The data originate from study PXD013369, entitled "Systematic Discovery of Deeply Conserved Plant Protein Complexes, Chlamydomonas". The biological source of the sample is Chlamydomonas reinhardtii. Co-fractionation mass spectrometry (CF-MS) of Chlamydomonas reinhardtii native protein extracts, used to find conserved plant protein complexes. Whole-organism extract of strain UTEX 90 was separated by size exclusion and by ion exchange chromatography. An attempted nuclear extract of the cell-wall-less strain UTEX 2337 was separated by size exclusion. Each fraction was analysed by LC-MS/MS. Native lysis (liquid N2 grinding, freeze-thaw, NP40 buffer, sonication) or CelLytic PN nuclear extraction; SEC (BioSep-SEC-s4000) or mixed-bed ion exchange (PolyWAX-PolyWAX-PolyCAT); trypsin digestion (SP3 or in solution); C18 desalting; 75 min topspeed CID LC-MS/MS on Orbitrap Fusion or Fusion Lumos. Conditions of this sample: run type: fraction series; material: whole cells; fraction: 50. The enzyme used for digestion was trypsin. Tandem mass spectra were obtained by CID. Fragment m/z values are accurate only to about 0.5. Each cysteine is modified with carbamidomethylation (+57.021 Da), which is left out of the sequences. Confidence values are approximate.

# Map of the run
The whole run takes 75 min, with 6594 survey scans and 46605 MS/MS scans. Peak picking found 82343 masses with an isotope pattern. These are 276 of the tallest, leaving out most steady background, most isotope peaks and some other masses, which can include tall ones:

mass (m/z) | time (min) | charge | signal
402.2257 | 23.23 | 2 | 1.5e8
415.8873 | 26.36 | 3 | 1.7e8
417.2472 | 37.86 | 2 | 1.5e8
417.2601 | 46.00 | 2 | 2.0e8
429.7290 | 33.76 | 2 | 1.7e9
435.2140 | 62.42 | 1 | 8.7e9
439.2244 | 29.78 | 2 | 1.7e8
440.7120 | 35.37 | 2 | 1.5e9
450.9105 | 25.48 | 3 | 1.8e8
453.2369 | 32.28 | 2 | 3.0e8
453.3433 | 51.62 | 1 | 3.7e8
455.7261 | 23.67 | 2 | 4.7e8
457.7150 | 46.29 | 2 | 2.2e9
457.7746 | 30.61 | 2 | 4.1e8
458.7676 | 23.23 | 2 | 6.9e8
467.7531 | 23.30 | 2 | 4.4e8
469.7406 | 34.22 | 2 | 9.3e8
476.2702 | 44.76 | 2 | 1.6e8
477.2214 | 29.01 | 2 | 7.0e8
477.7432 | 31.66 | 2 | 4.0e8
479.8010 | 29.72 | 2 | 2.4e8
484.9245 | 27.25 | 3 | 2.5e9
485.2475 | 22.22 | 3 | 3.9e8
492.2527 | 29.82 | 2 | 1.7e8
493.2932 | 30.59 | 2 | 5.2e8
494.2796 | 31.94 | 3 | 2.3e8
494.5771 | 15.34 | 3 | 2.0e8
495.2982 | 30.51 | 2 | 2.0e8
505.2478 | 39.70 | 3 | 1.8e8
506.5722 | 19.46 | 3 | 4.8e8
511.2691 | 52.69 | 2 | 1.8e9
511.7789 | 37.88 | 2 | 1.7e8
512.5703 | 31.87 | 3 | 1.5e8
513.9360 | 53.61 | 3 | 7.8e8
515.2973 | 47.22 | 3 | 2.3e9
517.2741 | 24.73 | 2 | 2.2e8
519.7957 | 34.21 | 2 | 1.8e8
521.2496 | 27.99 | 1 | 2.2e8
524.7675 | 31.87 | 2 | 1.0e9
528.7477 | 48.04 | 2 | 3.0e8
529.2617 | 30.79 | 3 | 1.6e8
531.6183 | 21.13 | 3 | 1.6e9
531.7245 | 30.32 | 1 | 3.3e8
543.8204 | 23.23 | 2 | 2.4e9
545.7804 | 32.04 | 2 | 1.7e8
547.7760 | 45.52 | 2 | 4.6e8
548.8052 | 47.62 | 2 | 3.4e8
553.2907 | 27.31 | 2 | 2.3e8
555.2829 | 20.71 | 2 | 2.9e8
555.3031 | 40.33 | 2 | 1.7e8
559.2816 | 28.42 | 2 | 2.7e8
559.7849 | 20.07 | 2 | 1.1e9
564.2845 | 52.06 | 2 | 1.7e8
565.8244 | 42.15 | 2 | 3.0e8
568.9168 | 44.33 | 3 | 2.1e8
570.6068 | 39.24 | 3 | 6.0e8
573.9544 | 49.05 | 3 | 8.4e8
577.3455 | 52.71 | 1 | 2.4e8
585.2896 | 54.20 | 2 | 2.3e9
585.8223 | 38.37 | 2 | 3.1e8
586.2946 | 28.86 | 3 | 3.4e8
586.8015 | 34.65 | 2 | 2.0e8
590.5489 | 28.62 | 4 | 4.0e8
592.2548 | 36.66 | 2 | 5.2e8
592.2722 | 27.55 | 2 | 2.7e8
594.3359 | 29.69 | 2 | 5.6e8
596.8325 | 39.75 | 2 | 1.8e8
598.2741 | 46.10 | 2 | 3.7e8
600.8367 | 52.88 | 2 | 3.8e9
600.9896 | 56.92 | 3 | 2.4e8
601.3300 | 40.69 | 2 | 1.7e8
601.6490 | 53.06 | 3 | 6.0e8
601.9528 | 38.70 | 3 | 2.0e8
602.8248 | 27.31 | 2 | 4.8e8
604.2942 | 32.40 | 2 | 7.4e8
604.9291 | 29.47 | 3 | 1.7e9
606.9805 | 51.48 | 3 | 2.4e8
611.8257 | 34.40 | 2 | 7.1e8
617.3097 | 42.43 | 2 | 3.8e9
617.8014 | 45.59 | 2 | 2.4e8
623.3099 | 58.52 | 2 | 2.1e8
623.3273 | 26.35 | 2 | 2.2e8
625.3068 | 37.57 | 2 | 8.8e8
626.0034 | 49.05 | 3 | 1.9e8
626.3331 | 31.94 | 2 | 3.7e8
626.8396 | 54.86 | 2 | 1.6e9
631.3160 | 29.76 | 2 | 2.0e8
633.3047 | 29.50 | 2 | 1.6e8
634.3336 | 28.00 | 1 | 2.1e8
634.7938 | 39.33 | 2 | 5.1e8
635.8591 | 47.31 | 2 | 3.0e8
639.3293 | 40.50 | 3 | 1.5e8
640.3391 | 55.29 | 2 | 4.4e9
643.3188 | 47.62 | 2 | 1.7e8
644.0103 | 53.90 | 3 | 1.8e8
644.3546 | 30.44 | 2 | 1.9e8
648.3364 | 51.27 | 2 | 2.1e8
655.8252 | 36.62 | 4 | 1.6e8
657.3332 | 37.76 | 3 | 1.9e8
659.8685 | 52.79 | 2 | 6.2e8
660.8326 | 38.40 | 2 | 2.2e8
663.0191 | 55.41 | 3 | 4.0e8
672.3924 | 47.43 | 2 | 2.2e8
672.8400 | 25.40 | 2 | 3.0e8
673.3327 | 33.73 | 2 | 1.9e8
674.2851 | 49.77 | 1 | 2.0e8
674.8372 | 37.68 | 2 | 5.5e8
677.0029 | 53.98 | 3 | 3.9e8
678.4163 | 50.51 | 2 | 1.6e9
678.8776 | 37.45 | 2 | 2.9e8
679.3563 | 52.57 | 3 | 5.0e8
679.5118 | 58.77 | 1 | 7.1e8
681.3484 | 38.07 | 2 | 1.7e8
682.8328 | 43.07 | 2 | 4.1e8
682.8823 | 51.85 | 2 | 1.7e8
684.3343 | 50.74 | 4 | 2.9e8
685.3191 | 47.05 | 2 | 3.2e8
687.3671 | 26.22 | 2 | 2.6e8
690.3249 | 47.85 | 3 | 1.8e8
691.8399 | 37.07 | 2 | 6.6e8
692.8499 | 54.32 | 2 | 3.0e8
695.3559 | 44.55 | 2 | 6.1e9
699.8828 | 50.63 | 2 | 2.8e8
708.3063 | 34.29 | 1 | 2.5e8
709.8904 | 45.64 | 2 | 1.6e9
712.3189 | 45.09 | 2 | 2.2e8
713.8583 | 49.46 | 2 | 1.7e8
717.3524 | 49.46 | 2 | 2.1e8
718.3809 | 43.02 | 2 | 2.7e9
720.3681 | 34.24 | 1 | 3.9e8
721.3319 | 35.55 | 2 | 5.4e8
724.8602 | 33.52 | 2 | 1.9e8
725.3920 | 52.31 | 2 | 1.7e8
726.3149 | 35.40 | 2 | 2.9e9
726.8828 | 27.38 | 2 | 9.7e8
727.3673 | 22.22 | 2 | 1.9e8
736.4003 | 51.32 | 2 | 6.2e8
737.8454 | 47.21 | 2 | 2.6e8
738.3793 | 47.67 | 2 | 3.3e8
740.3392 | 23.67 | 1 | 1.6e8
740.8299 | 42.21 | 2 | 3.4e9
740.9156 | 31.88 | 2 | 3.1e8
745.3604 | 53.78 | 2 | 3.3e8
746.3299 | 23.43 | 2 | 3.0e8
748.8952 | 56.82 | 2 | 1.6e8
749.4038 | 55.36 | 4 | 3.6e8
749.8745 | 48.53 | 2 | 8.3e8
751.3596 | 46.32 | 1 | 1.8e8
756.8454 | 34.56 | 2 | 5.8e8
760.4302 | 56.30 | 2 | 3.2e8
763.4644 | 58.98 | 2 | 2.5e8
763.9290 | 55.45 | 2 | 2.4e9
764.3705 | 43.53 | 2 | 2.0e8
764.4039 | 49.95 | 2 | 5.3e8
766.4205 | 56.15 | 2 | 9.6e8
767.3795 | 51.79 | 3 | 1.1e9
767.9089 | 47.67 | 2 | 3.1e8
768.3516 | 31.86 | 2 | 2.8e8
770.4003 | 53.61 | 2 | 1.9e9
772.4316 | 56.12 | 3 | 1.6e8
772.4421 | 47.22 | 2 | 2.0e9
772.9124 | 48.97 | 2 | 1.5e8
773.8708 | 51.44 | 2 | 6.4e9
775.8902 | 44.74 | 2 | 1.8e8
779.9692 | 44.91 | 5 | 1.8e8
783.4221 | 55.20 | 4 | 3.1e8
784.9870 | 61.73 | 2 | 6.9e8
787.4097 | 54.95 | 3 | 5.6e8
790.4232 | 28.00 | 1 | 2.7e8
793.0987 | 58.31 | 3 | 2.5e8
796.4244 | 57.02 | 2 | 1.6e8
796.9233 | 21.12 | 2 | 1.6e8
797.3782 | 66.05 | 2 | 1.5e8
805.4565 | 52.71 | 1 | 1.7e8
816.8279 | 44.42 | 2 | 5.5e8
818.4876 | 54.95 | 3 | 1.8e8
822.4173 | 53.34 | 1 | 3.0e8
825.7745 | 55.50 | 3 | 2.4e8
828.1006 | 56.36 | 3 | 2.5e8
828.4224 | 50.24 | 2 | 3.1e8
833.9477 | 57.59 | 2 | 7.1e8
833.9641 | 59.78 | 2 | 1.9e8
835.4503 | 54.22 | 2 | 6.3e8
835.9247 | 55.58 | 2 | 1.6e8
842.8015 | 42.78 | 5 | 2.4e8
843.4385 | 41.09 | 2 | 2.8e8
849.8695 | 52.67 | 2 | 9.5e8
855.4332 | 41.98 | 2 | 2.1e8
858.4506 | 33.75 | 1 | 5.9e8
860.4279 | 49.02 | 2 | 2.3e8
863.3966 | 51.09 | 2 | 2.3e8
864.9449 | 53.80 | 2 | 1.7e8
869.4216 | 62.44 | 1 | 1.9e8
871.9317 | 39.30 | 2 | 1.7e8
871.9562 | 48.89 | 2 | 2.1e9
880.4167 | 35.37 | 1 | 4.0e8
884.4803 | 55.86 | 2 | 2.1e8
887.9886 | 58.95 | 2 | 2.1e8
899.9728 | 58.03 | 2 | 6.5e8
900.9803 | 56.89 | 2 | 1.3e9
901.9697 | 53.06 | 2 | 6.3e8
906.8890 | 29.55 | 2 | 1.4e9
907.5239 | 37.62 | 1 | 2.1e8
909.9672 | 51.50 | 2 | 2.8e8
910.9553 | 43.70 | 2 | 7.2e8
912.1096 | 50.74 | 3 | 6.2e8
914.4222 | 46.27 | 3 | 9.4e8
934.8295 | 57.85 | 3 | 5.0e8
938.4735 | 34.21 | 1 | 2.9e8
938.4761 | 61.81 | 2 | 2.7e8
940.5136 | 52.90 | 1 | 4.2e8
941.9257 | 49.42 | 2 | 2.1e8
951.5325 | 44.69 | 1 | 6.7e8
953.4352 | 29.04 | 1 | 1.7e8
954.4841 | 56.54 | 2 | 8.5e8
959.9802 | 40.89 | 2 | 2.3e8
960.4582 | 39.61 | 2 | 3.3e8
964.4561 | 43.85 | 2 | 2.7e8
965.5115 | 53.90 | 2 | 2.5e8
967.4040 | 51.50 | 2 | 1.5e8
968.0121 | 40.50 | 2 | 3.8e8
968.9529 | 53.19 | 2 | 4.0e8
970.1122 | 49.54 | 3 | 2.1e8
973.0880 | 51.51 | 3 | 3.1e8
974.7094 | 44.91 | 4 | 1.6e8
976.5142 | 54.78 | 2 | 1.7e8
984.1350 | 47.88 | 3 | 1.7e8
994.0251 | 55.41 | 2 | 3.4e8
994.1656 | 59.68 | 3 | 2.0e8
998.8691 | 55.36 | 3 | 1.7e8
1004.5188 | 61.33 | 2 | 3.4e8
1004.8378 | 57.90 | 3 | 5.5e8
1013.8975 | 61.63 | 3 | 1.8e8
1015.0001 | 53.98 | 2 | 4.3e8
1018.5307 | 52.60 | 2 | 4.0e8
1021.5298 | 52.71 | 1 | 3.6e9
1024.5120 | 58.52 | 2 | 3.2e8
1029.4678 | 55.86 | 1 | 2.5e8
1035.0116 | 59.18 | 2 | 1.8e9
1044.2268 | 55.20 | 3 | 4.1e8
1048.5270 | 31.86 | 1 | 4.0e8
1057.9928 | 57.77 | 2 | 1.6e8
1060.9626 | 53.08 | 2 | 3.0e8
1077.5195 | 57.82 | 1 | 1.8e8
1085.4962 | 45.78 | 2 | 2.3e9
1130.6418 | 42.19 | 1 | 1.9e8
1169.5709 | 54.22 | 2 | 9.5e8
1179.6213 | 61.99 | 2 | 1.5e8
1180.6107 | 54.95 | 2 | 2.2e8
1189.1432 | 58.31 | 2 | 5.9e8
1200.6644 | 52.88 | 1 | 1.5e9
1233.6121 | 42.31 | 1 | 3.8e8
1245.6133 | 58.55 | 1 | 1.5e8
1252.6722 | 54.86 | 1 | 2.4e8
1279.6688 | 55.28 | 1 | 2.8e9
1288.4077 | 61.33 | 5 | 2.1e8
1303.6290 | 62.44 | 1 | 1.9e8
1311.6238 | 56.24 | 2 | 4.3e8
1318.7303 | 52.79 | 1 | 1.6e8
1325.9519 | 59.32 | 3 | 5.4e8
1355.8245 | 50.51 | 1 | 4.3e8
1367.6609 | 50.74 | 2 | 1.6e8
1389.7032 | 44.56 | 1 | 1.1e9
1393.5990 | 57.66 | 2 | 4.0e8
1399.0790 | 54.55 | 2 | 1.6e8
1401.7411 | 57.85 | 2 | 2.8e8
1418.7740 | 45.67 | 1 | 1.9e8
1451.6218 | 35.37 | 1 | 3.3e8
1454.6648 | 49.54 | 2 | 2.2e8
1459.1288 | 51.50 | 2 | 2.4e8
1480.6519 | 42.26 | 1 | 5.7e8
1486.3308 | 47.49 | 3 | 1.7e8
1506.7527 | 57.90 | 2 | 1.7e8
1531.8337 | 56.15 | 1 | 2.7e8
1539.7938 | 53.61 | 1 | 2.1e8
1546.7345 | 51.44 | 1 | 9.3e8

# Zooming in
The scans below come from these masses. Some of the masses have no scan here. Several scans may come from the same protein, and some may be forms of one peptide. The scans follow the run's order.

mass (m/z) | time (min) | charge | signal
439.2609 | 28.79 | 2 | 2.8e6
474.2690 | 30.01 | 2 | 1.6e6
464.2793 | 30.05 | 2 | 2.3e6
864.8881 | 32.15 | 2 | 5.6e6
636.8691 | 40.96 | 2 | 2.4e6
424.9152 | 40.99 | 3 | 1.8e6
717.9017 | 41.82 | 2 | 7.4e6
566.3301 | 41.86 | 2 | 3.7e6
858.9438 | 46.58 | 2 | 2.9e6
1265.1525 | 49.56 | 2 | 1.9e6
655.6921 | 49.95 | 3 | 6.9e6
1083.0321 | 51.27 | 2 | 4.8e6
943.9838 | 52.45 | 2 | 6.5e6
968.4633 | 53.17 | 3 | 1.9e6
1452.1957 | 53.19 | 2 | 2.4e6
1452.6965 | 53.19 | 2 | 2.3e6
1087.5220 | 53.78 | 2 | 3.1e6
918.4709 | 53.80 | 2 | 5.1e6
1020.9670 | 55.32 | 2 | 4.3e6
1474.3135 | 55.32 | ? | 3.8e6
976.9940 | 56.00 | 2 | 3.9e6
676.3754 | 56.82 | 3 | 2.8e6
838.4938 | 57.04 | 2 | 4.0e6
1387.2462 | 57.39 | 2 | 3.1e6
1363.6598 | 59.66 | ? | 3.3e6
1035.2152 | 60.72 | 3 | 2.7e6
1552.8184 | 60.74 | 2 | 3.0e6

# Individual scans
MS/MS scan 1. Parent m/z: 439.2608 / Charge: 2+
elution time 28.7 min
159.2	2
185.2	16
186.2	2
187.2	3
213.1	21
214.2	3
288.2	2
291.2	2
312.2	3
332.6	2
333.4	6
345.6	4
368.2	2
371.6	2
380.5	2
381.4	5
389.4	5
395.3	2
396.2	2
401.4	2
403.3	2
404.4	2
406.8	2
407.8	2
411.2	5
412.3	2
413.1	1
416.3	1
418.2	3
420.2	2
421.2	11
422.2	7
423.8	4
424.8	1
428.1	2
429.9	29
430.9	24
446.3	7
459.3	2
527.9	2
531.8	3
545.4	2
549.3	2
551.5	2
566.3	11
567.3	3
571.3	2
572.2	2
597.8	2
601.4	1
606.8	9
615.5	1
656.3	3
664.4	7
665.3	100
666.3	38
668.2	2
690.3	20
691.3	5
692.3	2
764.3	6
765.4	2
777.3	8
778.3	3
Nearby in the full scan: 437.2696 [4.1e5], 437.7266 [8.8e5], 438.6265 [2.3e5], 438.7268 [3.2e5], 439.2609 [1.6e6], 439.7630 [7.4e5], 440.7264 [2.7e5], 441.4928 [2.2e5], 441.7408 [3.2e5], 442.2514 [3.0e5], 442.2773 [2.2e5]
Call: IVVQFSGK
Estimated confidence: 95%
Peak annotations: y5 (566.3), y6 (665.3), y7 (764.3), b2 (213.1), b3 (312.2), y2-17 (187.2), y4-17 (421.2), b6-18 (656.3), a2 (185.2), y5 M+1 (567.3), y6 M+1 (666.3), y7 M+1 (765.4)

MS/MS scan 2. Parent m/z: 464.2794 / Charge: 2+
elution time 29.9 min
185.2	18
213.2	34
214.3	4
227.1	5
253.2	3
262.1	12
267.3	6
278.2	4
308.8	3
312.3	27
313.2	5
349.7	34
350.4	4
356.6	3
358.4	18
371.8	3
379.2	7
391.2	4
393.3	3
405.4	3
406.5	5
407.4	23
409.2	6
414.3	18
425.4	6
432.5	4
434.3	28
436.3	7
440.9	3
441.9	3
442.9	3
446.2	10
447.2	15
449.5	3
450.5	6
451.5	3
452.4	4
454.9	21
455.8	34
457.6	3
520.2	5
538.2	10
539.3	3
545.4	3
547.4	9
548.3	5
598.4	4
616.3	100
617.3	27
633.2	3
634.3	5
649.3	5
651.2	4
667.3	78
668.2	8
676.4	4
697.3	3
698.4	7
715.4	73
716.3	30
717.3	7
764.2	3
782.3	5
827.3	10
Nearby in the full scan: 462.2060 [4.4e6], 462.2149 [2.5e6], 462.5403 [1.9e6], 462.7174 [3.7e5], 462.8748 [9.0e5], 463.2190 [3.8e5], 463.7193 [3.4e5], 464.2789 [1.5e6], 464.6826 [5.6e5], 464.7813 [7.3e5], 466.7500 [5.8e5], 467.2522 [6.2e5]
Call: VIVPGDSLK
Estimated confidence: 99%
Peak annotations: y6 (616.3), y7 (715.4), y7^2+ (358.4), b2 (213.2), b3 (312.3), b4 (409.2), y6-18 (598.4), y7-18 (697.3), y7-17 (698.4), b4-18 (391.2), a2 (185.2), y6 M+1 (617.3), y7 M+1 (716.3)

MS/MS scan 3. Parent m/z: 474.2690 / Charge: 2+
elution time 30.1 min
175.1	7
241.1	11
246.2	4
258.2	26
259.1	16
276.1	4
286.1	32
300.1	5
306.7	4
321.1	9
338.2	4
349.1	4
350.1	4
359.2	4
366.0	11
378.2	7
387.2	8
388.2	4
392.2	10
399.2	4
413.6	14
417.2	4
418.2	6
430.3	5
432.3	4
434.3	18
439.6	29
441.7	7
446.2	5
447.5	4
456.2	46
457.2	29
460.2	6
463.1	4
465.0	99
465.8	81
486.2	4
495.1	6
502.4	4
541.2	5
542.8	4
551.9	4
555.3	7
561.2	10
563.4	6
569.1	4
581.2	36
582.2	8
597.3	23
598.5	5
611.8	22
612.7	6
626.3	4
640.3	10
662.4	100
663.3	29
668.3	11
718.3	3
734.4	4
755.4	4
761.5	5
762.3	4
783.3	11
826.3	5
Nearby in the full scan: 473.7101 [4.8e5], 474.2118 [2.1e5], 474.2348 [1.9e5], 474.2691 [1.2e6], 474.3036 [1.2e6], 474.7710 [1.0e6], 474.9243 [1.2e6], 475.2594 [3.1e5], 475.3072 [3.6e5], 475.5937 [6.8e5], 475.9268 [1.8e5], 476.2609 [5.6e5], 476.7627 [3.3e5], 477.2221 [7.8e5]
Call: WVTTTIAR
Estimated confidence: 99%
Peak annotations: y1 (175.1), y2 (246.2), y5 (561.2), y6 (662.4), y7 (761.5), b2 (286.1), b3 (387.2), b7-18 (755.4), a2 (258.2), p-18^2+ (465.0), y6 M+1 (663.3)

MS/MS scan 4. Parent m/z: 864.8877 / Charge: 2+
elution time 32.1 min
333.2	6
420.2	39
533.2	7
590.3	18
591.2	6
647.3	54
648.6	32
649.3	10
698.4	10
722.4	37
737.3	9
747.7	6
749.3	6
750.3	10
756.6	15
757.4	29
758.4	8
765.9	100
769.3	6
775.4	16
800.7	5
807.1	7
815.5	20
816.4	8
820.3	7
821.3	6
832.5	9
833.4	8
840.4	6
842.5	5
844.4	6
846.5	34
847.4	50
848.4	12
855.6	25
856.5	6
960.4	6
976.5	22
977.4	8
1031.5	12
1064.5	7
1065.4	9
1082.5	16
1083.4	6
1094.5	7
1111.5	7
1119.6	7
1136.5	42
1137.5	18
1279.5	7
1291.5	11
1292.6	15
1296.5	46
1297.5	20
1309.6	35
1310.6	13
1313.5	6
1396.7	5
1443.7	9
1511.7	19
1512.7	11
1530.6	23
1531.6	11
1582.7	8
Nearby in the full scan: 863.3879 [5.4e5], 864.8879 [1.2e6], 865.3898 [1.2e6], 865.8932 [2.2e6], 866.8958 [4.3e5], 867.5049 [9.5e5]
Call: VVSFCCNSQGGISDAK
Estimated confidence: 99%
Peak annotations: y3 (333.2), y4 (420.2), y5 (533.2), y6 (590.3), y7 (647.3), y8 (775.4), y10 (976.5), y11 (1136.5), y12 (1296.5), y12^2+ (648.6), y13 (1443.7), y13^2+ (722.4), y14 (1530.6), y14^2+ (765.9), y15^2+ (815.5), b9 (1082.5), b12 (1309.6), b13 (1396.7), b14 (1511.7), b15 (1582.7), y8-18 (757.4), y9-18 (844.4), y11-17 (1119.6), y12-17 (1279.5), b9-18 (1064.5), b9-17 (1065.4), b12-18 (1291.5), b12-17 (1292.6), a10 (1111.5), p-18^2+ (855.6), y6 M+1 (591.2), y10 M+1 (977.4), b9 M+1 (1083.4), y11 M+1 (1137.5), y12 M+1 (1297.5), b12 M+1 (1310.6), y14 M+1 (1531.6)

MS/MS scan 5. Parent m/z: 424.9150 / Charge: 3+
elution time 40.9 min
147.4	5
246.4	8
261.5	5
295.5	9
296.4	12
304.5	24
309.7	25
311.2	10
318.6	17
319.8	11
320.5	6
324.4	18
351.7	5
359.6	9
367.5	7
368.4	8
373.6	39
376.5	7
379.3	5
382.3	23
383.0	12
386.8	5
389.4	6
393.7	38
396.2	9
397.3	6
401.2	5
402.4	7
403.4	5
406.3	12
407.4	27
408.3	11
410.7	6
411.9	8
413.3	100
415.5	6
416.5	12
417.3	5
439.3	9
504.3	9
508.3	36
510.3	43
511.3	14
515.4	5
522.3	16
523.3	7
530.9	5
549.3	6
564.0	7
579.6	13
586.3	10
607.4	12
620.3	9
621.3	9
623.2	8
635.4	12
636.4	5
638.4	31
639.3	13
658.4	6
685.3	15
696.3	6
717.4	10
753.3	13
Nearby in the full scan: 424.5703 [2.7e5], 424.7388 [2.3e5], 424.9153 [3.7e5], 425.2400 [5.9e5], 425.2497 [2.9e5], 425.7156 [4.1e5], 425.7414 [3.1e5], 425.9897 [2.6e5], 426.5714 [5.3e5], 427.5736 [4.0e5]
Call: VHLATLQSYLK
Estimated confidence: 90%
Peak annotations: y4 (510.3), y5 (638.4), y5^2+ (319.8), y6^2+ (376.5), b5 (522.3), b6 (635.4), b6^2+ (318.6), b7^2+ (382.3), b10^2+ (564.0), y3-17 (406.3), b5-18 (504.3), y4 M+1 (511.3), b5 M+1 (523.3), b6 M+1 (636.4), y5 M+1 (639.3)

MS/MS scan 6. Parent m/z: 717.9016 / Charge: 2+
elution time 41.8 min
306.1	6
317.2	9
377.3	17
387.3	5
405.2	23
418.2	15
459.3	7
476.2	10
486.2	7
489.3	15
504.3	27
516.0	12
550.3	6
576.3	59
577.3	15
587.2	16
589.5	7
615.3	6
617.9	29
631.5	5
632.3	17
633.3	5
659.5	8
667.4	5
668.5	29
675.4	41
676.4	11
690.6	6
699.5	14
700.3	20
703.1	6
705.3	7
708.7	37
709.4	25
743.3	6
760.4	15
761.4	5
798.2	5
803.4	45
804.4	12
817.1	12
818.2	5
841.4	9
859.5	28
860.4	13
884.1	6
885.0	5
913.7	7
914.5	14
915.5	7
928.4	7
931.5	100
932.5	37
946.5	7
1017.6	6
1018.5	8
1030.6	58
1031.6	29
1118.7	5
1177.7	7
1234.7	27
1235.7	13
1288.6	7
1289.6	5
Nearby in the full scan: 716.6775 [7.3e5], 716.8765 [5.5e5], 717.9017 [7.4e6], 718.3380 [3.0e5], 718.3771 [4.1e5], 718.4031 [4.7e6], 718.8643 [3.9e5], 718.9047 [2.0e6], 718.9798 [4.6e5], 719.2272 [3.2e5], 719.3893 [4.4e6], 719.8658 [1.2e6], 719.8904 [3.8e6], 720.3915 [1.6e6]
Call: VTGFVQQVSATGLK
Estimated confidence: 99%
Peak annotations: y3 (317.2), y4 (418.2), y5 (489.3), y6 (576.3), y7 (675.4), y8 (803.4), y9 (931.5), y10 (1030.6), y10^2+ (516.0), y11 (1177.7), y11^2+ (589.5), y12 (1234.7), y12^2+ (617.9), y13^2+ (668.5), b4 (405.2), b5 (504.3), b6 (632.3), b7 (760.4), b8 (859.5), b9 (946.5), b10 (1017.6), b11 (1118.7), b13 (1288.6), y9-17 (914.5), b4-18 (387.3), b5-18 (486.2), b6-17 (615.3), b7-17 (743.3), b8-18 (841.4), a4 (377.3), a5 (476.2), p-18^2+ (708.7), y6 M+1 (577.3), b6 M+1 (633.3), y7 M+1 (676.4), b7 M+1 (761.4), y8 M+1 (804.4), b8 M+1 (860.4), y9-17 M+1 (915.5), y9 M+1 (932.5), y10 M+1 (1031.6), y12 M+1 (1235.7), b13 M+1 (1289.6)

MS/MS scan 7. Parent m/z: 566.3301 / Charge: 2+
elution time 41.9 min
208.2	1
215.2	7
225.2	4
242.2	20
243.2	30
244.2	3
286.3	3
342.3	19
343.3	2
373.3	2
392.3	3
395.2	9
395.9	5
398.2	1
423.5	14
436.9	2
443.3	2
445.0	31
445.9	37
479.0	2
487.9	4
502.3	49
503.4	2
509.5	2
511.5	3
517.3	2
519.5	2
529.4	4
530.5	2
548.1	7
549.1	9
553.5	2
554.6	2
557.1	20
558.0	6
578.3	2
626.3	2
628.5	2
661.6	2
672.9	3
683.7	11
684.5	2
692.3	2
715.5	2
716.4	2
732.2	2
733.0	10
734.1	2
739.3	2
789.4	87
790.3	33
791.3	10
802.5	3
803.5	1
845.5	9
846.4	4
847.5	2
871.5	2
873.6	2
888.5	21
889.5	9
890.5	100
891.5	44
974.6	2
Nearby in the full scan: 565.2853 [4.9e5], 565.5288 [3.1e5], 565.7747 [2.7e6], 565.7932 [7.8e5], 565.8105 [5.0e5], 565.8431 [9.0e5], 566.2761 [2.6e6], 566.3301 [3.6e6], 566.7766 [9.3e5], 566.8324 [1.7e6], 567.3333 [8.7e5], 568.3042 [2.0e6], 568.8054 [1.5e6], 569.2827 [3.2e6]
Call: LQPYTLQLR
Estimated confidence: 90%
Peak annotations: y4 (529.4), y7 (890.5), y7^2+ (445.9), b2 (242.2), b4 (502.3), b2-17 (225.2), p-18^2+ (557.1), b4 M+1 (503.4), y7 M+1 (891.5)

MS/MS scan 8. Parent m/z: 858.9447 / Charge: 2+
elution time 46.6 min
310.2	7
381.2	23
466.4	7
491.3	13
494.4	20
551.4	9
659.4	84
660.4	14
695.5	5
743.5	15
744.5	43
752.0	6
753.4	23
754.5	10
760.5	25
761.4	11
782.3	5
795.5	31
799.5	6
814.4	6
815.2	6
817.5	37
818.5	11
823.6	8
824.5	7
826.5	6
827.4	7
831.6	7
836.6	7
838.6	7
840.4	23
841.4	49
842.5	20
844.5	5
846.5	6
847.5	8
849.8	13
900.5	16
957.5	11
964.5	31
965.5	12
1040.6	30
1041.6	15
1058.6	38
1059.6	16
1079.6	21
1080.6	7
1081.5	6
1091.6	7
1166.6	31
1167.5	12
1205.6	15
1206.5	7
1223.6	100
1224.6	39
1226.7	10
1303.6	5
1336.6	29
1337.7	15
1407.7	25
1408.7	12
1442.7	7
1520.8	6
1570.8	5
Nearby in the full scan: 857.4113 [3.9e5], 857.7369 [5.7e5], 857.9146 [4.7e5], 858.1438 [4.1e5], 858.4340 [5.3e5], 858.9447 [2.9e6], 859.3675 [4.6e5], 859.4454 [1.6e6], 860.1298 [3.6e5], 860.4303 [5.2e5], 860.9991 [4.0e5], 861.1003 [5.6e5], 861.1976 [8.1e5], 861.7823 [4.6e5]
Call: PVIALGSDFGTPASEQK
Estimated confidence: 75%
Alternative assignments: PVLALGSDFGTPASEQK - 25%
The I/L forms fit the peaks equally well.
Peak annotations, taking the likeliest candidate: y4 (491.3), y6 (659.4), y7 (760.5), y8 (817.5), y9 (964.5), y10 (1079.6), y11 (1166.6), y12 (1223.6), y13 (1336.6), y14 (1407.7), y15 (1520.8), b3 (310.2), b4 (381.2), b5 (494.4), b6 (551.4), b8 (753.4), b9 (900.5), b10 (957.5), b11 (1058.6), b13 (1226.7), b15 (1442.7), b16 (1570.8), y7-17 (743.5), y8-18 (799.5), y12-18 (1205.6), y14-18^2+ (695.5), y15-18^2+ (752.0), b11-18 (1040.6), a5 (466.4), p-18^2+ (849.8), y6 M+1 (660.4), b8 M+1 (754.5), y7 M+1 (761.4), y8 M+1 (818.5), y9 M+1 (965.5), b11-18 M+1 (1041.6), b11 M+1 (1059.6), y10 M+1 (1080.6), y11 M+1 (1167.5), y12 M+1 (1224.6), y13 M+1 (1337.7), y14 M+1 (1408.7)

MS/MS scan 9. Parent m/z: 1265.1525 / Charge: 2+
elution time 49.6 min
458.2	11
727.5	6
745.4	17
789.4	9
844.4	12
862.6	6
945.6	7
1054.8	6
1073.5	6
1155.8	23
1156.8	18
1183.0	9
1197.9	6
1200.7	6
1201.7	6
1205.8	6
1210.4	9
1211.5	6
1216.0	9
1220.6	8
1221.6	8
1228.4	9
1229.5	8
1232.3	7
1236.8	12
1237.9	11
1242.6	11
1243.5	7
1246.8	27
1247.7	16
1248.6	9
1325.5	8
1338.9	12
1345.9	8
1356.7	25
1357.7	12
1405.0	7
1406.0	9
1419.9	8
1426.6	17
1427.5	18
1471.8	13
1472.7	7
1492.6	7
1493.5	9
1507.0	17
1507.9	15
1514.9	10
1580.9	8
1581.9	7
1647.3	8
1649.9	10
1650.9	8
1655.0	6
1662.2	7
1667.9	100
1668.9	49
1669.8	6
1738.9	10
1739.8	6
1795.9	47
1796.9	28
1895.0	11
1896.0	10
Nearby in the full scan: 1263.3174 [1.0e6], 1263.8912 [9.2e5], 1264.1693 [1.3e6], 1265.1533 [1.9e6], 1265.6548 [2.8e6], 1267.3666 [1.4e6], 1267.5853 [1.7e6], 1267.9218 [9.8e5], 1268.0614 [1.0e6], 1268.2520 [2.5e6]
Call: LTAVSYVGAPVDNSPITVTWSHSK
Estimated confidence: 99%
Peak annotations: y4 (458.2), y6 (745.4), y7 (844.4), y8 (945.6), y11 (1242.6), y12 (1356.7), y15 (1667.9), y16 (1738.9), y17 (1795.9), y18 (1895.0), b9 (862.6), y15-18 (1649.9), b15 or y13 (1471.8), y11 M+1 (1243.5), y15-18 M+1 (1650.9), y15 M+1 (1668.9), y16 M+1 (1739.8), y17 M+1 (1796.9), y18 M+1 (1896.0)

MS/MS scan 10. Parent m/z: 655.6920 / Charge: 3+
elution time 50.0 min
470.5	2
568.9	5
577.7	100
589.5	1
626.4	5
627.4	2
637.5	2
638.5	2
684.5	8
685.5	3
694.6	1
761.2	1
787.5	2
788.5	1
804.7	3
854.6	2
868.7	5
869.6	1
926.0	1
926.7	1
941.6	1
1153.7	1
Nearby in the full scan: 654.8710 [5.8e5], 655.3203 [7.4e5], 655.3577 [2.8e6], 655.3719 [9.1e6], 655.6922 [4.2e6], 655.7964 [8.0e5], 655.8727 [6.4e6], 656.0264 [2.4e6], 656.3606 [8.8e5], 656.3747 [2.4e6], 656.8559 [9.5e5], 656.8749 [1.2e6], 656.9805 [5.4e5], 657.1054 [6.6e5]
Call: IDGASGVLHVEVPIPAYAR with an M+1 precursor
Estimated confidence: 90%
Peak annotations: y5 (577.7), y7 (787.5), y11^2+ (626.4), y15^2+ (804.7), y17^2+ (868.7), y7 M+1 (788.5)

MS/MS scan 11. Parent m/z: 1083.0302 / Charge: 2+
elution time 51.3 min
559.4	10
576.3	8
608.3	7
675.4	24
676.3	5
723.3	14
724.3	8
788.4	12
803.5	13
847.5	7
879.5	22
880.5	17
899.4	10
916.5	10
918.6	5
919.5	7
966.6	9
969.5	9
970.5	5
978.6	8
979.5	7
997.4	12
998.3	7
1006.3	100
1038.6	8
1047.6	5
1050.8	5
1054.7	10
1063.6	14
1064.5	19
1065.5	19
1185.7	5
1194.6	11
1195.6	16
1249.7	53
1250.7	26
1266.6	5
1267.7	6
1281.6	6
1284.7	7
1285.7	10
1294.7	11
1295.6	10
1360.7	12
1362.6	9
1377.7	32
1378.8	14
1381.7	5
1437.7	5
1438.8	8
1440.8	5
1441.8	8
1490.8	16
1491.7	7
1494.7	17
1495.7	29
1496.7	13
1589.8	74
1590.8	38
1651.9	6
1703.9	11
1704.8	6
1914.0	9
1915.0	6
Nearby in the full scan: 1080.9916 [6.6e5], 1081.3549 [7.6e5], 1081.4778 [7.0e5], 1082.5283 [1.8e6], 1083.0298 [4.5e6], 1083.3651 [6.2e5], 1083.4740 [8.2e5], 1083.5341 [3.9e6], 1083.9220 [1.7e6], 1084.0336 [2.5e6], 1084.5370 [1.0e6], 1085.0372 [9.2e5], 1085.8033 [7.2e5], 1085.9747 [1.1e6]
Call: GPPPLNPDQPWYQPAFANR
Estimated confidence: 98%
Peak annotations: y6 (675.4), y7 (803.5), y8 (966.6), y10 (1249.7), y11 (1377.7), y13 (1589.8), y14 (1703.9), y16 (1914.0), y17^2+ (1006.3), y18^2+ (1054.7), b6 (576.3), b8 (788.4), b9 (916.5), b12 (1362.6), b13 (1490.8), y11-17 (1360.7), b6-17 (559.4), b9-17 (899.4), y6 M+1 (676.3), y10 M+1 (1250.7), y11 M+1 (1378.8), b13 M+1 (1491.7), y13 M+1 (1590.8), y14 M+1 (1704.8), y16 M+1 (1915.0)

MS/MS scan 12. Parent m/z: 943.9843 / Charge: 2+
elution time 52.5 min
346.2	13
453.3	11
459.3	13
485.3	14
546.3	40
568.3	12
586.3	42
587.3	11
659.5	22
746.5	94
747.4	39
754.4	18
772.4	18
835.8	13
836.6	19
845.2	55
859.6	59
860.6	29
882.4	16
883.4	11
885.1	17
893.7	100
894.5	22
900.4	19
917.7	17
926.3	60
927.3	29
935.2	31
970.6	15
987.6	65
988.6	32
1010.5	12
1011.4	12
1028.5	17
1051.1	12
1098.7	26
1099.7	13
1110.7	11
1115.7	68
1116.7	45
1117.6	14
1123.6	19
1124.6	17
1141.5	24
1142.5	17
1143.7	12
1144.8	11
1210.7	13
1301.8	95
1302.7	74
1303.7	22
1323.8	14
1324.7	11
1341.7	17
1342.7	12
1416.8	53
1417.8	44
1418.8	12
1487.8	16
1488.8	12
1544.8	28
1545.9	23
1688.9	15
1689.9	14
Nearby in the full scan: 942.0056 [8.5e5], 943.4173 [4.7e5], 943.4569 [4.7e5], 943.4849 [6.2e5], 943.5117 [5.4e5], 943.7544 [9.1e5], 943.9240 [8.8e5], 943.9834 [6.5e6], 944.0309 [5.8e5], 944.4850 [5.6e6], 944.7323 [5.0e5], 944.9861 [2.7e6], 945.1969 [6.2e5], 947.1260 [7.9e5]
Call: TPGSGADWQQLSLSLAGAK
Estimated confidence: 99%
Peak annotations: y4 (346.2), y5 (459.3), y6 (546.3), y7 (659.5), y8 (746.5), y9 (859.6), y10 (987.6), y11 (1115.7), y12 (1301.8), y13 (1416.8), y14 (1487.8), y15 (1544.8), y17 (1688.9), y17^2+ (845.2), y18^2+ (893.7), b7 (586.3), b8 (772.4), b9 (900.4), b10 (1028.5), b11 (1141.5), b13 (1341.7), y10-17 (970.6), b6-18 (453.3), b7-18 (568.3), b8-18 (754.4), b9-18 (882.4), b10-18 (1010.5), b11-18 (1123.6), b12-18 (1210.7), b13-18 (1323.8), p-18^2+ (935.2), b7 M+1 (587.3), y8 M+1 (747.4), y9 M+1 (860.6), y10 M+1 (988.6), y11 M+1 (1116.7), b11 M+1 (1142.5), y12 M+1 (1302.7), b13-18 M+1 (1324.7), b13 M+1 (1342.7), y13 M+1 (1417.8), y14 M+1 (1488.8), y15 M+1 (1545.9), y17 M+1 (1689.9)

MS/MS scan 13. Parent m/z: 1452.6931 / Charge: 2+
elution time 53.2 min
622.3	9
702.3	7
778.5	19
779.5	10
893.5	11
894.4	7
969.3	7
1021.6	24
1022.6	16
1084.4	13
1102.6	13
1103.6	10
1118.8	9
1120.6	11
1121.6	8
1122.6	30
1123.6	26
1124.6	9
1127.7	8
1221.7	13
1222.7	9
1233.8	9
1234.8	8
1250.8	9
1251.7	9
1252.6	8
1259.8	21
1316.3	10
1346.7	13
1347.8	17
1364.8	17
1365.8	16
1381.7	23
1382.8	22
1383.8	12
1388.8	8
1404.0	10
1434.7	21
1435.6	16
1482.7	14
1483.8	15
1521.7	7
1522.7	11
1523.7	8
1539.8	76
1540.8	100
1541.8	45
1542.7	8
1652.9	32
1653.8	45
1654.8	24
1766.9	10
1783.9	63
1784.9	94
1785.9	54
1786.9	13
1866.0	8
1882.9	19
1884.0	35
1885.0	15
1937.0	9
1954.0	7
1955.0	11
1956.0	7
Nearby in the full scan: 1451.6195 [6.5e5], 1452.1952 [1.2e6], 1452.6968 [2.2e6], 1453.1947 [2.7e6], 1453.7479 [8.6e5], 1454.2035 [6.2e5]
Call: SSVIYTSPDAVMLGTCVTGADGVCTITK with an M+1 precursor
Estimated confidence: 90%
Peak annotations: y5 (622.3), y7 (778.5), y8 (893.5), y11 (1122.6), y12 (1221.7), y13 (1381.7), y14 (1482.7), y15 (1539.8), y16 (1652.9), y17 (1783.9), y19 (1954.0), b11 (1120.6), b12 (1251.7), b13 (1364.8), y15-18 (1521.7), y17-17 (1766.9), y19-17 (1937.0), b11-18 (1102.6), b12-18 (1233.8), b13-18 (1346.7), b10 or y10 (1021.6), b15 or y15-17 (1522.7), y18 or b18 (1882.9), y7 M+1 (779.5), y8 M+1 (894.4), b11-18 M+1 (1103.6), b11 M+1 (1121.6), y11 M+1 (1123.6), y12 M+1 (1222.7), b12-18 M+1 (1234.8), b12 M+1 (1252.6), b13 M+1 (1365.8), y13 M+1 (1382.8), y14 M+1 (1483.8)

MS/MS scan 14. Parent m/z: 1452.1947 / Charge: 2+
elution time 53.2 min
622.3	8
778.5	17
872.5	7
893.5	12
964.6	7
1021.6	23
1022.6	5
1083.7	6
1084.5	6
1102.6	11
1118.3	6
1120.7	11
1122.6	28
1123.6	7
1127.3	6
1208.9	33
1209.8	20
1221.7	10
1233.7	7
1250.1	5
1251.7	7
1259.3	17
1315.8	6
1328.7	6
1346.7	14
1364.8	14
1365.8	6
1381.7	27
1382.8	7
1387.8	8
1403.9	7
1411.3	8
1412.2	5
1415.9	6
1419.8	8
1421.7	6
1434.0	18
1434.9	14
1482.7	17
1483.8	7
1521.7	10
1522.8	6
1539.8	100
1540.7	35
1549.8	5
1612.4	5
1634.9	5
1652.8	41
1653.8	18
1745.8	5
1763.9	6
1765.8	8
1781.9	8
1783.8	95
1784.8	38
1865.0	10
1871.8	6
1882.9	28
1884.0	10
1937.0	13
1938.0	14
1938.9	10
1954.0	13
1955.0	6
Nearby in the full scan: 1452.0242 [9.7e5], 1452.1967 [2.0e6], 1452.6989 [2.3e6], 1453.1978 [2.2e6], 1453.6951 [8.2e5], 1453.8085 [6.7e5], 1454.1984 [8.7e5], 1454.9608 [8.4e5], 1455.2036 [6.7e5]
Call: SSVIYTSPDAVMLGTCVTGADGVCTITK
Estimated confidence: 99%
Peak annotations: y5 (622.3), y7 (778.5), y8 (893.5), y9 (964.6), y11 (1122.6), y12 (1221.7), y13 (1381.7), y14 (1482.7), y15 (1539.8), y16 (1652.8), y17 (1783.8), y19 (1954.0), y21^2+ (1083.7), y22^2+ (1127.3), y24^2+ (1259.3), y25^2+ (1315.8), b11 (1120.7), b12 (1251.7), b13 (1364.8), b14 (1421.7), b17 (1781.9), y15-18 (1521.7), y16-18 (1634.9), y17-18 (1765.8), y19-17 (1937.0), y24-18^2+ (1250.1), b11-18 (1102.6), b12-18 (1233.7), b13-18 (1346.7), b14-18 (1403.9), b17-18 (1763.9), y10 or b10 (1021.6), b18-18 or y18-18 (1865.0), y18 or b18 (1882.9), y11 M+1 (1123.6), b13 M+1 (1365.8), y13 M+1 (1382.8), y14 M+1 (1483.8), y15 M+1 (1540.7), y16 M+1 (1653.8), y17 M+1 (1784.8), y19-17 M+1 (1938.0), y19 M+1 (1955.0)

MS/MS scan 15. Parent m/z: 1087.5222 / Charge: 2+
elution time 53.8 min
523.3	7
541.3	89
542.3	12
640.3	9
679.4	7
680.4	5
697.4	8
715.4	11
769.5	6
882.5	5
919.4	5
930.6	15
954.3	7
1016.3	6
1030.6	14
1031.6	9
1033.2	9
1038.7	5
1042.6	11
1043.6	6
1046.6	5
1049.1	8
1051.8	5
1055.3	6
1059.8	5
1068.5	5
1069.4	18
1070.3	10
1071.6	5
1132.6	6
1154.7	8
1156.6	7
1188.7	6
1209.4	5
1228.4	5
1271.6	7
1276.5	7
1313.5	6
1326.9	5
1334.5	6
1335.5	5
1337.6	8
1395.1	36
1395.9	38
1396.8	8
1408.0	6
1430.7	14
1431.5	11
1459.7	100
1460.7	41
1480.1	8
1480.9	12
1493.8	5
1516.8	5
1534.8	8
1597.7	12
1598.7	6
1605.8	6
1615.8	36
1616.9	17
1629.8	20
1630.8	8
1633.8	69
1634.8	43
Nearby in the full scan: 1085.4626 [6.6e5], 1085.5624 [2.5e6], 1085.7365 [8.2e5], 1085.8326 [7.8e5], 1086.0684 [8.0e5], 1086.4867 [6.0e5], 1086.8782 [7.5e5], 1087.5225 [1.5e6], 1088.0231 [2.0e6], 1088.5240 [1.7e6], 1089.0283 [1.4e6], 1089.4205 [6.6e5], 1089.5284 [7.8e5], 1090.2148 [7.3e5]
Call: WASSLGLPDDSYLEVPPDGR
Estimated confidence: 90%
Peak annotations: y5 (541.3), y6 (640.3), y7 (769.5), y8 (882.5), y10 (1132.6), y13 (1459.7), y15 (1629.8), b7 (715.4), b10 (1042.6), b14 (1534.8), b15 (1633.8), y5-18 (523.3), b7-18 (697.4), b14-18 (1516.8), b15-18 (1615.8), a15 (1605.8), y5 M+1 (542.3), b10 M+1 (1043.6), y13 M+1 (1460.7), b15-18 M+1 (1616.9), y15 M+1 (1630.8), b15 M+1 (1634.8)

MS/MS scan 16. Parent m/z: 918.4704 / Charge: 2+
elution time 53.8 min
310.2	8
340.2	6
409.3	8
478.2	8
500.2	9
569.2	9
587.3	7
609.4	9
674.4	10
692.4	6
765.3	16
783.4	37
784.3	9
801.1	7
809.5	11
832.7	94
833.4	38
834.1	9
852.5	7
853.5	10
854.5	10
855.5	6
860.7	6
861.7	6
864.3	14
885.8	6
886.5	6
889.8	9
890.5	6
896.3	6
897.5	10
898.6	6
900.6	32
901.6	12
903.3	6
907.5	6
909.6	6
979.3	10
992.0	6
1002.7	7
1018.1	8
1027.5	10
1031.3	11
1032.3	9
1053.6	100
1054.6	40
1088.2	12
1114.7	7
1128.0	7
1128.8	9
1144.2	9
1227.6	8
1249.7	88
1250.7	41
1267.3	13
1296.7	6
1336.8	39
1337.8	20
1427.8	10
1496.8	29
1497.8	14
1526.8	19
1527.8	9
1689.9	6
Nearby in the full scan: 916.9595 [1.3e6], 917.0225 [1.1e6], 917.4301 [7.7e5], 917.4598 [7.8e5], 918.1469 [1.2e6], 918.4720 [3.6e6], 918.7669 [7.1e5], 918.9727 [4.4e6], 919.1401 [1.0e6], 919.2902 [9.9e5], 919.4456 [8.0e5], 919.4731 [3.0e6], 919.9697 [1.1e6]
Call: GPGGACSPVPFSLSLVYK
Estimated confidence: 99%
Peak annotations: y2 (310.2), y3 (409.3), y5 (609.4), y7 (809.5), y9 (1053.6), y11 (1249.7), y12 (1336.8), y13 (1496.8), b5 (340.2), b6 (500.2), b7 (587.3), b9 (783.4), b11 (1027.5), b13 (1227.6), b15 (1427.8), b16 (1526.8), b17 (1689.9), y16-18^2+ (832.7), b7-18 (569.2), b9-18 (765.3), b14-18 (1296.7), a10 (852.5), p-18^2+ (909.6), b9 M+1 (784.3), y9 M+1 (1054.6), y11 M+1 (1250.7), y12 M+1 (1337.8), y13 M+1 (1497.8), b16 M+1 (1527.8)

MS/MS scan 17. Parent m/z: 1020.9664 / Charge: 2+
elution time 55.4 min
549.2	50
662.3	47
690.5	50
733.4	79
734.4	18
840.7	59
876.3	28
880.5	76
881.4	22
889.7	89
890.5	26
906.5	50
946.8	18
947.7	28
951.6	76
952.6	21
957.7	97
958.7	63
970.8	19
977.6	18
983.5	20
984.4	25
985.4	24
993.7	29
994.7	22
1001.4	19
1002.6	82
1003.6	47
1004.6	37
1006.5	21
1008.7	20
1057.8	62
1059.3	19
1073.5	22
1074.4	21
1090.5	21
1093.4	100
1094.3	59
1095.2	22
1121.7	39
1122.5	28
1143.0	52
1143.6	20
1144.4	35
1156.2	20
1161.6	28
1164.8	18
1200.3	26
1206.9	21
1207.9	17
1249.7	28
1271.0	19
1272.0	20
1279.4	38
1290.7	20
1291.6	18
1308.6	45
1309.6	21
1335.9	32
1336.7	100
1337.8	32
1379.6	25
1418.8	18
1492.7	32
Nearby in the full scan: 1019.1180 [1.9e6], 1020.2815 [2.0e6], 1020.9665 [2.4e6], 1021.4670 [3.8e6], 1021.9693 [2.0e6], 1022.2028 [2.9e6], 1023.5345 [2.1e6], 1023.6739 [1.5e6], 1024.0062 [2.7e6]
Call: NSDSDWSQVAAFALTTDGR
Estimated confidence: 90%
Peak annotations: y5 (549.2), y6 (662.3), y7 (733.4), y8 (880.5), y9 (951.6), y11 (1121.7), y12 (1249.7), y13 (1336.7), b10 (1090.5), b11 (1161.6), b12 (1308.6), b13 (1379.6), b14 (1492.7), b9-18 (1001.4), b10-17 (1073.5), y7 M+1 (734.4), y8 M+1 (881.4), y9 M+1 (952.6), y11 M+1 (1122.5), b12 M+1 (1309.6), y13 M+1 (1337.8)

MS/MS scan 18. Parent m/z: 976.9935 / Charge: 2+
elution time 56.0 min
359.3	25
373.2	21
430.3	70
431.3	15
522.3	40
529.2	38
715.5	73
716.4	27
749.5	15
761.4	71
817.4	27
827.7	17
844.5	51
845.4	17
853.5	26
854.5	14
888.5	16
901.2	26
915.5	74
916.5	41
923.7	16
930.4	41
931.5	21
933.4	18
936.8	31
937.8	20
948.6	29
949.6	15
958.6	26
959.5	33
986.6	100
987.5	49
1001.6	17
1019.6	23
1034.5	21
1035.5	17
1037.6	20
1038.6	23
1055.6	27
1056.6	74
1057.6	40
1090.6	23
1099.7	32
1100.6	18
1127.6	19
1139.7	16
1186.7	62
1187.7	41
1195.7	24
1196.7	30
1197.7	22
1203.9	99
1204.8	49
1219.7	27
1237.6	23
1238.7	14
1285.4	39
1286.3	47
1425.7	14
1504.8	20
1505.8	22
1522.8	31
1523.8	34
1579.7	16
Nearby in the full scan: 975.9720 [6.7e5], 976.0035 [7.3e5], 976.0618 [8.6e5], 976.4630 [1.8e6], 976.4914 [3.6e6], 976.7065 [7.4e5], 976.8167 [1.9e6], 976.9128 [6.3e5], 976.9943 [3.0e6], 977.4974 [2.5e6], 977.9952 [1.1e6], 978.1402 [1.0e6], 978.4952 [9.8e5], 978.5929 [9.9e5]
Call: TTAYDTLSIAAEWVGPTR with an M+1 precursor
Estimated confidence: 99%
Peak annotations: y3 (373.2), y4 (430.3), y5 (529.2), y6 (715.5), y7 (844.5), y8 (915.5), y9 (986.6), y10 (1099.7), y11 (1186.7), b8 (853.5), b10 (1037.6), b12 (1237.6), b14 (1522.8), b15 (1579.7), b9-18 (948.6), b10-18 (1019.6), b11-18 (1090.6), b12-18 (1219.7), b14-18 (1504.8), y14-18^2+ or b7-17 (749.5), y4 M+1 (431.3), y6 M+1 (716.4), y7 M+1 (845.4), b8 M+1 (854.5), y8 M+1 (916.5), b9-18 M+1 (949.6), y9 M+1 (987.5), y10 M+1 (1100.6), y11 M+1 (1187.7), b12 M+1 (1238.7), b14 M+1 (1523.8)

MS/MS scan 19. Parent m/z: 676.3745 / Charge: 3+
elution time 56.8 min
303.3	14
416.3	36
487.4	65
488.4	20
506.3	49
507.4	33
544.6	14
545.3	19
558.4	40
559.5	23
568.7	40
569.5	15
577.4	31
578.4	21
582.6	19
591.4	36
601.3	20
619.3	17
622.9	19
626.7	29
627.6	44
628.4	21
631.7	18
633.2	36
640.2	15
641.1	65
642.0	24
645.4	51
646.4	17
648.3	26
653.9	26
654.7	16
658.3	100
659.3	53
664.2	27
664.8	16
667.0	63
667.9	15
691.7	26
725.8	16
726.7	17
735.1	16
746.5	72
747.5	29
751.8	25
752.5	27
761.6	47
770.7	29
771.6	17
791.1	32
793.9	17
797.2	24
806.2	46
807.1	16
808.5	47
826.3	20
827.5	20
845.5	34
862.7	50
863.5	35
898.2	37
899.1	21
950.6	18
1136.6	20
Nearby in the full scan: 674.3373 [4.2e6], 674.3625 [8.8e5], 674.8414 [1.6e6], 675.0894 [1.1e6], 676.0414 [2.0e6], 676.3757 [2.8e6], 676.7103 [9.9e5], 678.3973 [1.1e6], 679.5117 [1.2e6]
Call: FDLGLLHGLGSAVTSAALAGR with an M+1 precursor
Estimated confidence: 99%
Peak annotations: y3 (303.3), y4 (416.3), y5 (487.4), y6 (558.4), y7 (645.4), y8 (746.5), y9 (845.5), y18^2+ (826.3), b12^2+ (591.4), b13^2+ (641.1), b14^2+ (691.7), b15^2+ (735.1), b16^2+ (770.7), b17^2+ (806.2), b18^2+ (862.7), b19^2+ (898.2), b12-18^2+ (582.6), b16-18^2+ (761.6), y5 M+1 (488.4), y7 M+1 (646.4), y8 M+1 (747.5)

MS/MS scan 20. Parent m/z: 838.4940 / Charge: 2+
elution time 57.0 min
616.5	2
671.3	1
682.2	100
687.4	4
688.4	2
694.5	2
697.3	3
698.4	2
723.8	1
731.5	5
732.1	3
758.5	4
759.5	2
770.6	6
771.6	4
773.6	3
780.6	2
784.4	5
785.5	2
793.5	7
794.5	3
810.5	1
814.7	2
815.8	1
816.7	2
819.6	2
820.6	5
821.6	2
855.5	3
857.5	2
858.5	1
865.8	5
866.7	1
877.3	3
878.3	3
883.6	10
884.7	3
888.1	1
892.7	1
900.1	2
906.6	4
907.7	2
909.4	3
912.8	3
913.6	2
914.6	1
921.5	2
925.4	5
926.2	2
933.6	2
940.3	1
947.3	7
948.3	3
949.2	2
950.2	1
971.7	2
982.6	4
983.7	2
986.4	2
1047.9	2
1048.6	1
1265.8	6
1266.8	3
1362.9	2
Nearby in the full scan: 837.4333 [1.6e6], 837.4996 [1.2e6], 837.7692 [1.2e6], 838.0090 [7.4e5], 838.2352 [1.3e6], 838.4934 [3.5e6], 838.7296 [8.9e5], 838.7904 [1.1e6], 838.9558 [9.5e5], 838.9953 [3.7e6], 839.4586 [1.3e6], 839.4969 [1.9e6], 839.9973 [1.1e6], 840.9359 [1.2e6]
Call: VDVPPWVLPTAAVALK
Estimated confidence: 90%
Peak annotations: y8 (770.6), y9 (883.6), y10 (982.6), y12 (1265.8), y13^2+ (682.2), y14^2+ (731.5), b6 (694.5), b7 (793.5), b8 (906.6), b7 M+1 (794.5), y9 M+1 (884.7), b8 M+1 (907.7), y10 M+1 (983.7), y12 M+1 (1266.8)

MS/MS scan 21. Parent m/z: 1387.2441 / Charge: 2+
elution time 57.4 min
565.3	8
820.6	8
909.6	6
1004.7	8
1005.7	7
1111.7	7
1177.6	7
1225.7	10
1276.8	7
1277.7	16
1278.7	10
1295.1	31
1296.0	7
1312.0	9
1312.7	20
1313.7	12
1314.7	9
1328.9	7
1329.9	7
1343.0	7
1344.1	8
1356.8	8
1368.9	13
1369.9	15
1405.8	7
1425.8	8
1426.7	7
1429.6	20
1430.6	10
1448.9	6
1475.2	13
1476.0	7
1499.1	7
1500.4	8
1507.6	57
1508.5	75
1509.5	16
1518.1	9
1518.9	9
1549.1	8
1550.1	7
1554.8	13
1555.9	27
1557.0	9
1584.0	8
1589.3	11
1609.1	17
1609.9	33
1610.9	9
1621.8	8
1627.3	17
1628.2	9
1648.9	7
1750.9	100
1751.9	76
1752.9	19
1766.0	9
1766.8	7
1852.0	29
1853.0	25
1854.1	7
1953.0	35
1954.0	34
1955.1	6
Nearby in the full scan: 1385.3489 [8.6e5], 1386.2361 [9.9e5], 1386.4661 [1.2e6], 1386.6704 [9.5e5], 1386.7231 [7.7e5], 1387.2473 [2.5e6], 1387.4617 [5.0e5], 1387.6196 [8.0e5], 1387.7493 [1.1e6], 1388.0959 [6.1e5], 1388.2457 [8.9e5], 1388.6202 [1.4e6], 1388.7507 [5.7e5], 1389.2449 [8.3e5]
Call: ALPLNLVVTTPVELSNSDSASVGLYGR with an M+1 precursor
Estimated confidence: 90%
Peak annotations: y5 (565.3), y9 (909.6), y11 (1111.7), y12 (1225.7), y13 (1312.7), y14 (1425.8), y15 (1554.8), y17 (1750.9), y18 (1852.0), y19 (1953.0), y25^2+ (1295.1), b8 (820.6), b10-18 (1004.7), y13 M+1 (1313.7), y14 M+1 (1426.7), y17 M+1 (1751.9), y18 M+1 (1853.0), y19 M+1 (1954.0)

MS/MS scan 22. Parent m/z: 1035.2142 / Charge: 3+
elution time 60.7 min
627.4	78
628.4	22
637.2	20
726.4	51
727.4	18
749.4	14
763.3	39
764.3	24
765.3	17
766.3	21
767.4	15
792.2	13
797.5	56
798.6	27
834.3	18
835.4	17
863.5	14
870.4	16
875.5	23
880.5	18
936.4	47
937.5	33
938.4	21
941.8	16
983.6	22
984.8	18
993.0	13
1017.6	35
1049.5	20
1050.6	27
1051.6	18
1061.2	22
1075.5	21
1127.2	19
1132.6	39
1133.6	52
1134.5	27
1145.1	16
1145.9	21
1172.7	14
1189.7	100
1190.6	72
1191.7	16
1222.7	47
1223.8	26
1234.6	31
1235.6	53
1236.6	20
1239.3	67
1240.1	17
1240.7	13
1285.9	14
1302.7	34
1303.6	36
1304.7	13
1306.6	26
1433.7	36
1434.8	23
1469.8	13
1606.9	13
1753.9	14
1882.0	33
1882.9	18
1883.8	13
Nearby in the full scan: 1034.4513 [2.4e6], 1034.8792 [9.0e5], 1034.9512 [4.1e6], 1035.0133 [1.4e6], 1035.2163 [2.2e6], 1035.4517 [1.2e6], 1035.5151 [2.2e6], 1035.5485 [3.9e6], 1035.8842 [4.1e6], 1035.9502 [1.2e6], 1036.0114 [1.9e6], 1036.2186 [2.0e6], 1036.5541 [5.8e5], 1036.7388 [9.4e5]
Call: SVVQSSFGQMNLQSIFGAPAASVAVPIELR
Estimated confidence: 90%
Peak annotations: y5 (627.4), y6 (726.4), y7 (797.5), y9 (983.6), y12 (1222.7), y15^2+ (749.4), b15 (1606.9), b16 (1753.9), b18 (1882.0), b18^2+ (941.8), b21^2+ (1061.2), b24^2+ (1189.7), b25^2+ (1239.3), b23-18^2+ (1145.1), y5 M+1 (628.4), y6 M+1 (727.4), y7 M+1 (798.6), y12 M+1 (1223.8), b18 M+1 (1882.9)

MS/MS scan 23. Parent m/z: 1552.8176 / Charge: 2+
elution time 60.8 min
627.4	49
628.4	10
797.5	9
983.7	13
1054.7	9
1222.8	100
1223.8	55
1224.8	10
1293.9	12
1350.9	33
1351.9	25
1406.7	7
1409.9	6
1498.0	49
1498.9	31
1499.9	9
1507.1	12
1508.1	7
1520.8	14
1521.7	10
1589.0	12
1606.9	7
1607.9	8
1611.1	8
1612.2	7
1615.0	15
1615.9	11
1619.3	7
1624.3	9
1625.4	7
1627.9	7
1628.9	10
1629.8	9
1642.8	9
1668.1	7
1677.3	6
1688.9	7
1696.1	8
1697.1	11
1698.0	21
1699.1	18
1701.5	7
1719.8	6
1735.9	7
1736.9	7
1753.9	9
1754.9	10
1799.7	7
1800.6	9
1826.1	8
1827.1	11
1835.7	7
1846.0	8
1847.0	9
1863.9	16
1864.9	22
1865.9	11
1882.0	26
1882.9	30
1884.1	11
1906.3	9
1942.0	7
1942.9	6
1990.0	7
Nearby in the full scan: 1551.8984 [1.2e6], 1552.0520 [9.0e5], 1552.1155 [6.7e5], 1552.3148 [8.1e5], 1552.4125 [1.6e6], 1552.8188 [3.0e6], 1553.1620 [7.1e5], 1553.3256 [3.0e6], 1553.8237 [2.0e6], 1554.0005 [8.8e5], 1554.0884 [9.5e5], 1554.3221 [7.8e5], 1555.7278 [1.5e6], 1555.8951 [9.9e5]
Call: SVVQSSFGQMNLQSIFGAPAASVAVPIELR with an M+1 precursor
Estimated confidence: 90%
Peak annotations: y5 (627.4), y7 (797.5), y9 (983.7), y10 (1054.7), y12 (1222.8), y13 (1293.9), y14 (1350.9), y15 (1498.0), y16 (1611.1), y17 (1698.0), y18 (1826.1), y27^2+ (1409.9), b13 (1406.7), b15 (1606.9), b16 (1753.9), b18 (1882.0), b16-18 (1735.9), b18-18 (1863.9), b18-17 (1864.9), y5 M+1 (628.4), y12 M+1 (1223.8), y14 M+1 (1351.9), y15 M+1 (1498.9), b15 M+1 (1607.9), y16 M+1 (1612.2), y17 M+1 (1699.1), b16 M+1 (1754.9), y18 M+1 (1827.1), b18-17 M+1 (1865.9), b18 M+1 (1882.9)

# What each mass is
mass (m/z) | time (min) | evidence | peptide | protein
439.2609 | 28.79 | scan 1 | IVVQFSGK | Alpha-2-macroglobulin domain-containing protein (A0A2K3CVV5)
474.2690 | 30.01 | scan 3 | WVTTTIAR | Alpha-2-macroglobulin domain-containing protein (A0A2K3CVV5)
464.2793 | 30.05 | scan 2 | VIVPGDSLK | Alpha-2-macroglobulin domain-containing protein (A0A2K3CVV5)
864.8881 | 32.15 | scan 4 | VVSFCCNSQGGISDAK | Alpha-2-macroglobulin domain-containing protein (A0A2K3CVV5)
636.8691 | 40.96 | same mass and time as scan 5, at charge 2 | VHLATLQSYLK | Alpha-2-macroglobulin domain-containing protein (A0A2K3CVV5)
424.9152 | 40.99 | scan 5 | VHLATLQSYLK | Alpha-2-macroglobulin domain-containing protein (A0A2K3CVV5)
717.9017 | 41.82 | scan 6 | VTGFVQQVSATGLK | Alpha-2-macroglobulin domain-containing protein (A0A2K3CVV5)
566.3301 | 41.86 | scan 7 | LQPYTLQLR | Alpha-2-macroglobulin domain-containing protein (A0A2K3CVV5)
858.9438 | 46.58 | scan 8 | PVIALGSDFGTPASEQK (I or L uncertain) | Alpha-2-macroglobulin domain-containing protein (A0A2K3CVV5)
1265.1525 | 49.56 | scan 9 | LTAVSYVGAPVDNSPITVTWSHSK | Alpha-2-macroglobulin domain-containing protein (A0A2K3CVV5)
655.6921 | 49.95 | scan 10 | IDGASGVLHVEVPIPAYAR with an M+1 precursor | Alpha-2-macroglobulin domain-containing protein (A0A2K3CVV5)
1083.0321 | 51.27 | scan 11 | GPPPLNPDQPWYQPAFANR | Alpha-2-macroglobulin domain-containing protein (A0A2K3CVV5)
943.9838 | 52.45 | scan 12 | TPGSGADWQQLSLSLAGAK | Alpha-2-macroglobulin domain-containing protein (A0A2K3CVV5)
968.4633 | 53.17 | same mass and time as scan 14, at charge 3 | SSVIYTSPDAVMLGTCVTGADGVCTITK | Alpha-2-macroglobulin domain-containing protein (A0A2K3CVV5)
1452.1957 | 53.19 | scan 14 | SSVIYTSPDAVMLGTCVTGADGVCTITK | Alpha-2-macroglobulin domain-containing protein (A0A2K3CVV5)
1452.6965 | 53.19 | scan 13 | SSVIYTSPDAVMLGTCVTGADGVCTITK with an M+1 precursor | Alpha-2-macroglobulin domain-containing protein (A0A2K3CVV5)
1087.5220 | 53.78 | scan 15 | WASSLGLPDDSYLEVPPDGR | Alpha-2-macroglobulin domain-containing protein (A0A2K3CVV5)
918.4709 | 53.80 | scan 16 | GPGGACSPVPFSLSLVYK | Alpha-2-macroglobulin domain-containing protein (A0A2K3CVV5)
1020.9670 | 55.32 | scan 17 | NSDSDWSQVAAFALTTDGR | Alpha-2-macroglobulin domain-containing protein (A0A2K3CVV5)
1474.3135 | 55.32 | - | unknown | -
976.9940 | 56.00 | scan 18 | TTAYDTLSIAAEWVGPTR with an M+1 precursor | Alpha-2-macroglobulin domain-containing protein (A0A2K3CVV5)
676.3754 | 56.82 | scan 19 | FDLGLLHGLGSAVTSAALAGR with an M+1 precursor | Alpha-2-macroglobulin domain-containing protein (A0A2K3CVV5)
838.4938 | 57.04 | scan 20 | VDVPPWVLPTAAVALK | Alpha-2-macroglobulin domain-containing protein (A0A2K3CVV5)
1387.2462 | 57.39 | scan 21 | ALPLNLVVTTPVELSNSDSASVGLYGR with an M+1 precursor | Alpha-2-macroglobulin domain-containing protein (A0A2K3CVV5)
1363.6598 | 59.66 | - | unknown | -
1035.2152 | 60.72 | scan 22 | SVVQSSFGQMNLQSIFGAPAASVAVPIELR | Alpha-2-macroglobulin domain-containing protein (A0A2K3CVV5)
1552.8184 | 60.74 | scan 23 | SVVQSSFGQMNLQSIFGAPAASVAVPIELR with an M+1 precursor | Alpha-2-macroglobulin domain-containing protein (A0A2K3CVV5)

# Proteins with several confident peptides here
- Scans 1, 2, 3, 4, 5, 6, 7, 8, 9, 10, 11, 12, 13, 14, 15, 16, 17, 18, 19, 20, 21, 22 and 23: 21 peptides of Alpha-2-macroglobulin domain-containing protein (CHLRE_16g677205v5, A0A2K3CVV5). These scans cover residues 42-68, 78-94, 109-116, 181-219, 337-357, 364-381, 459-477, 497-545, 548-563, 611-657, 686-708, 848-875, 920-959 and 989-1006 of its 2326 residues.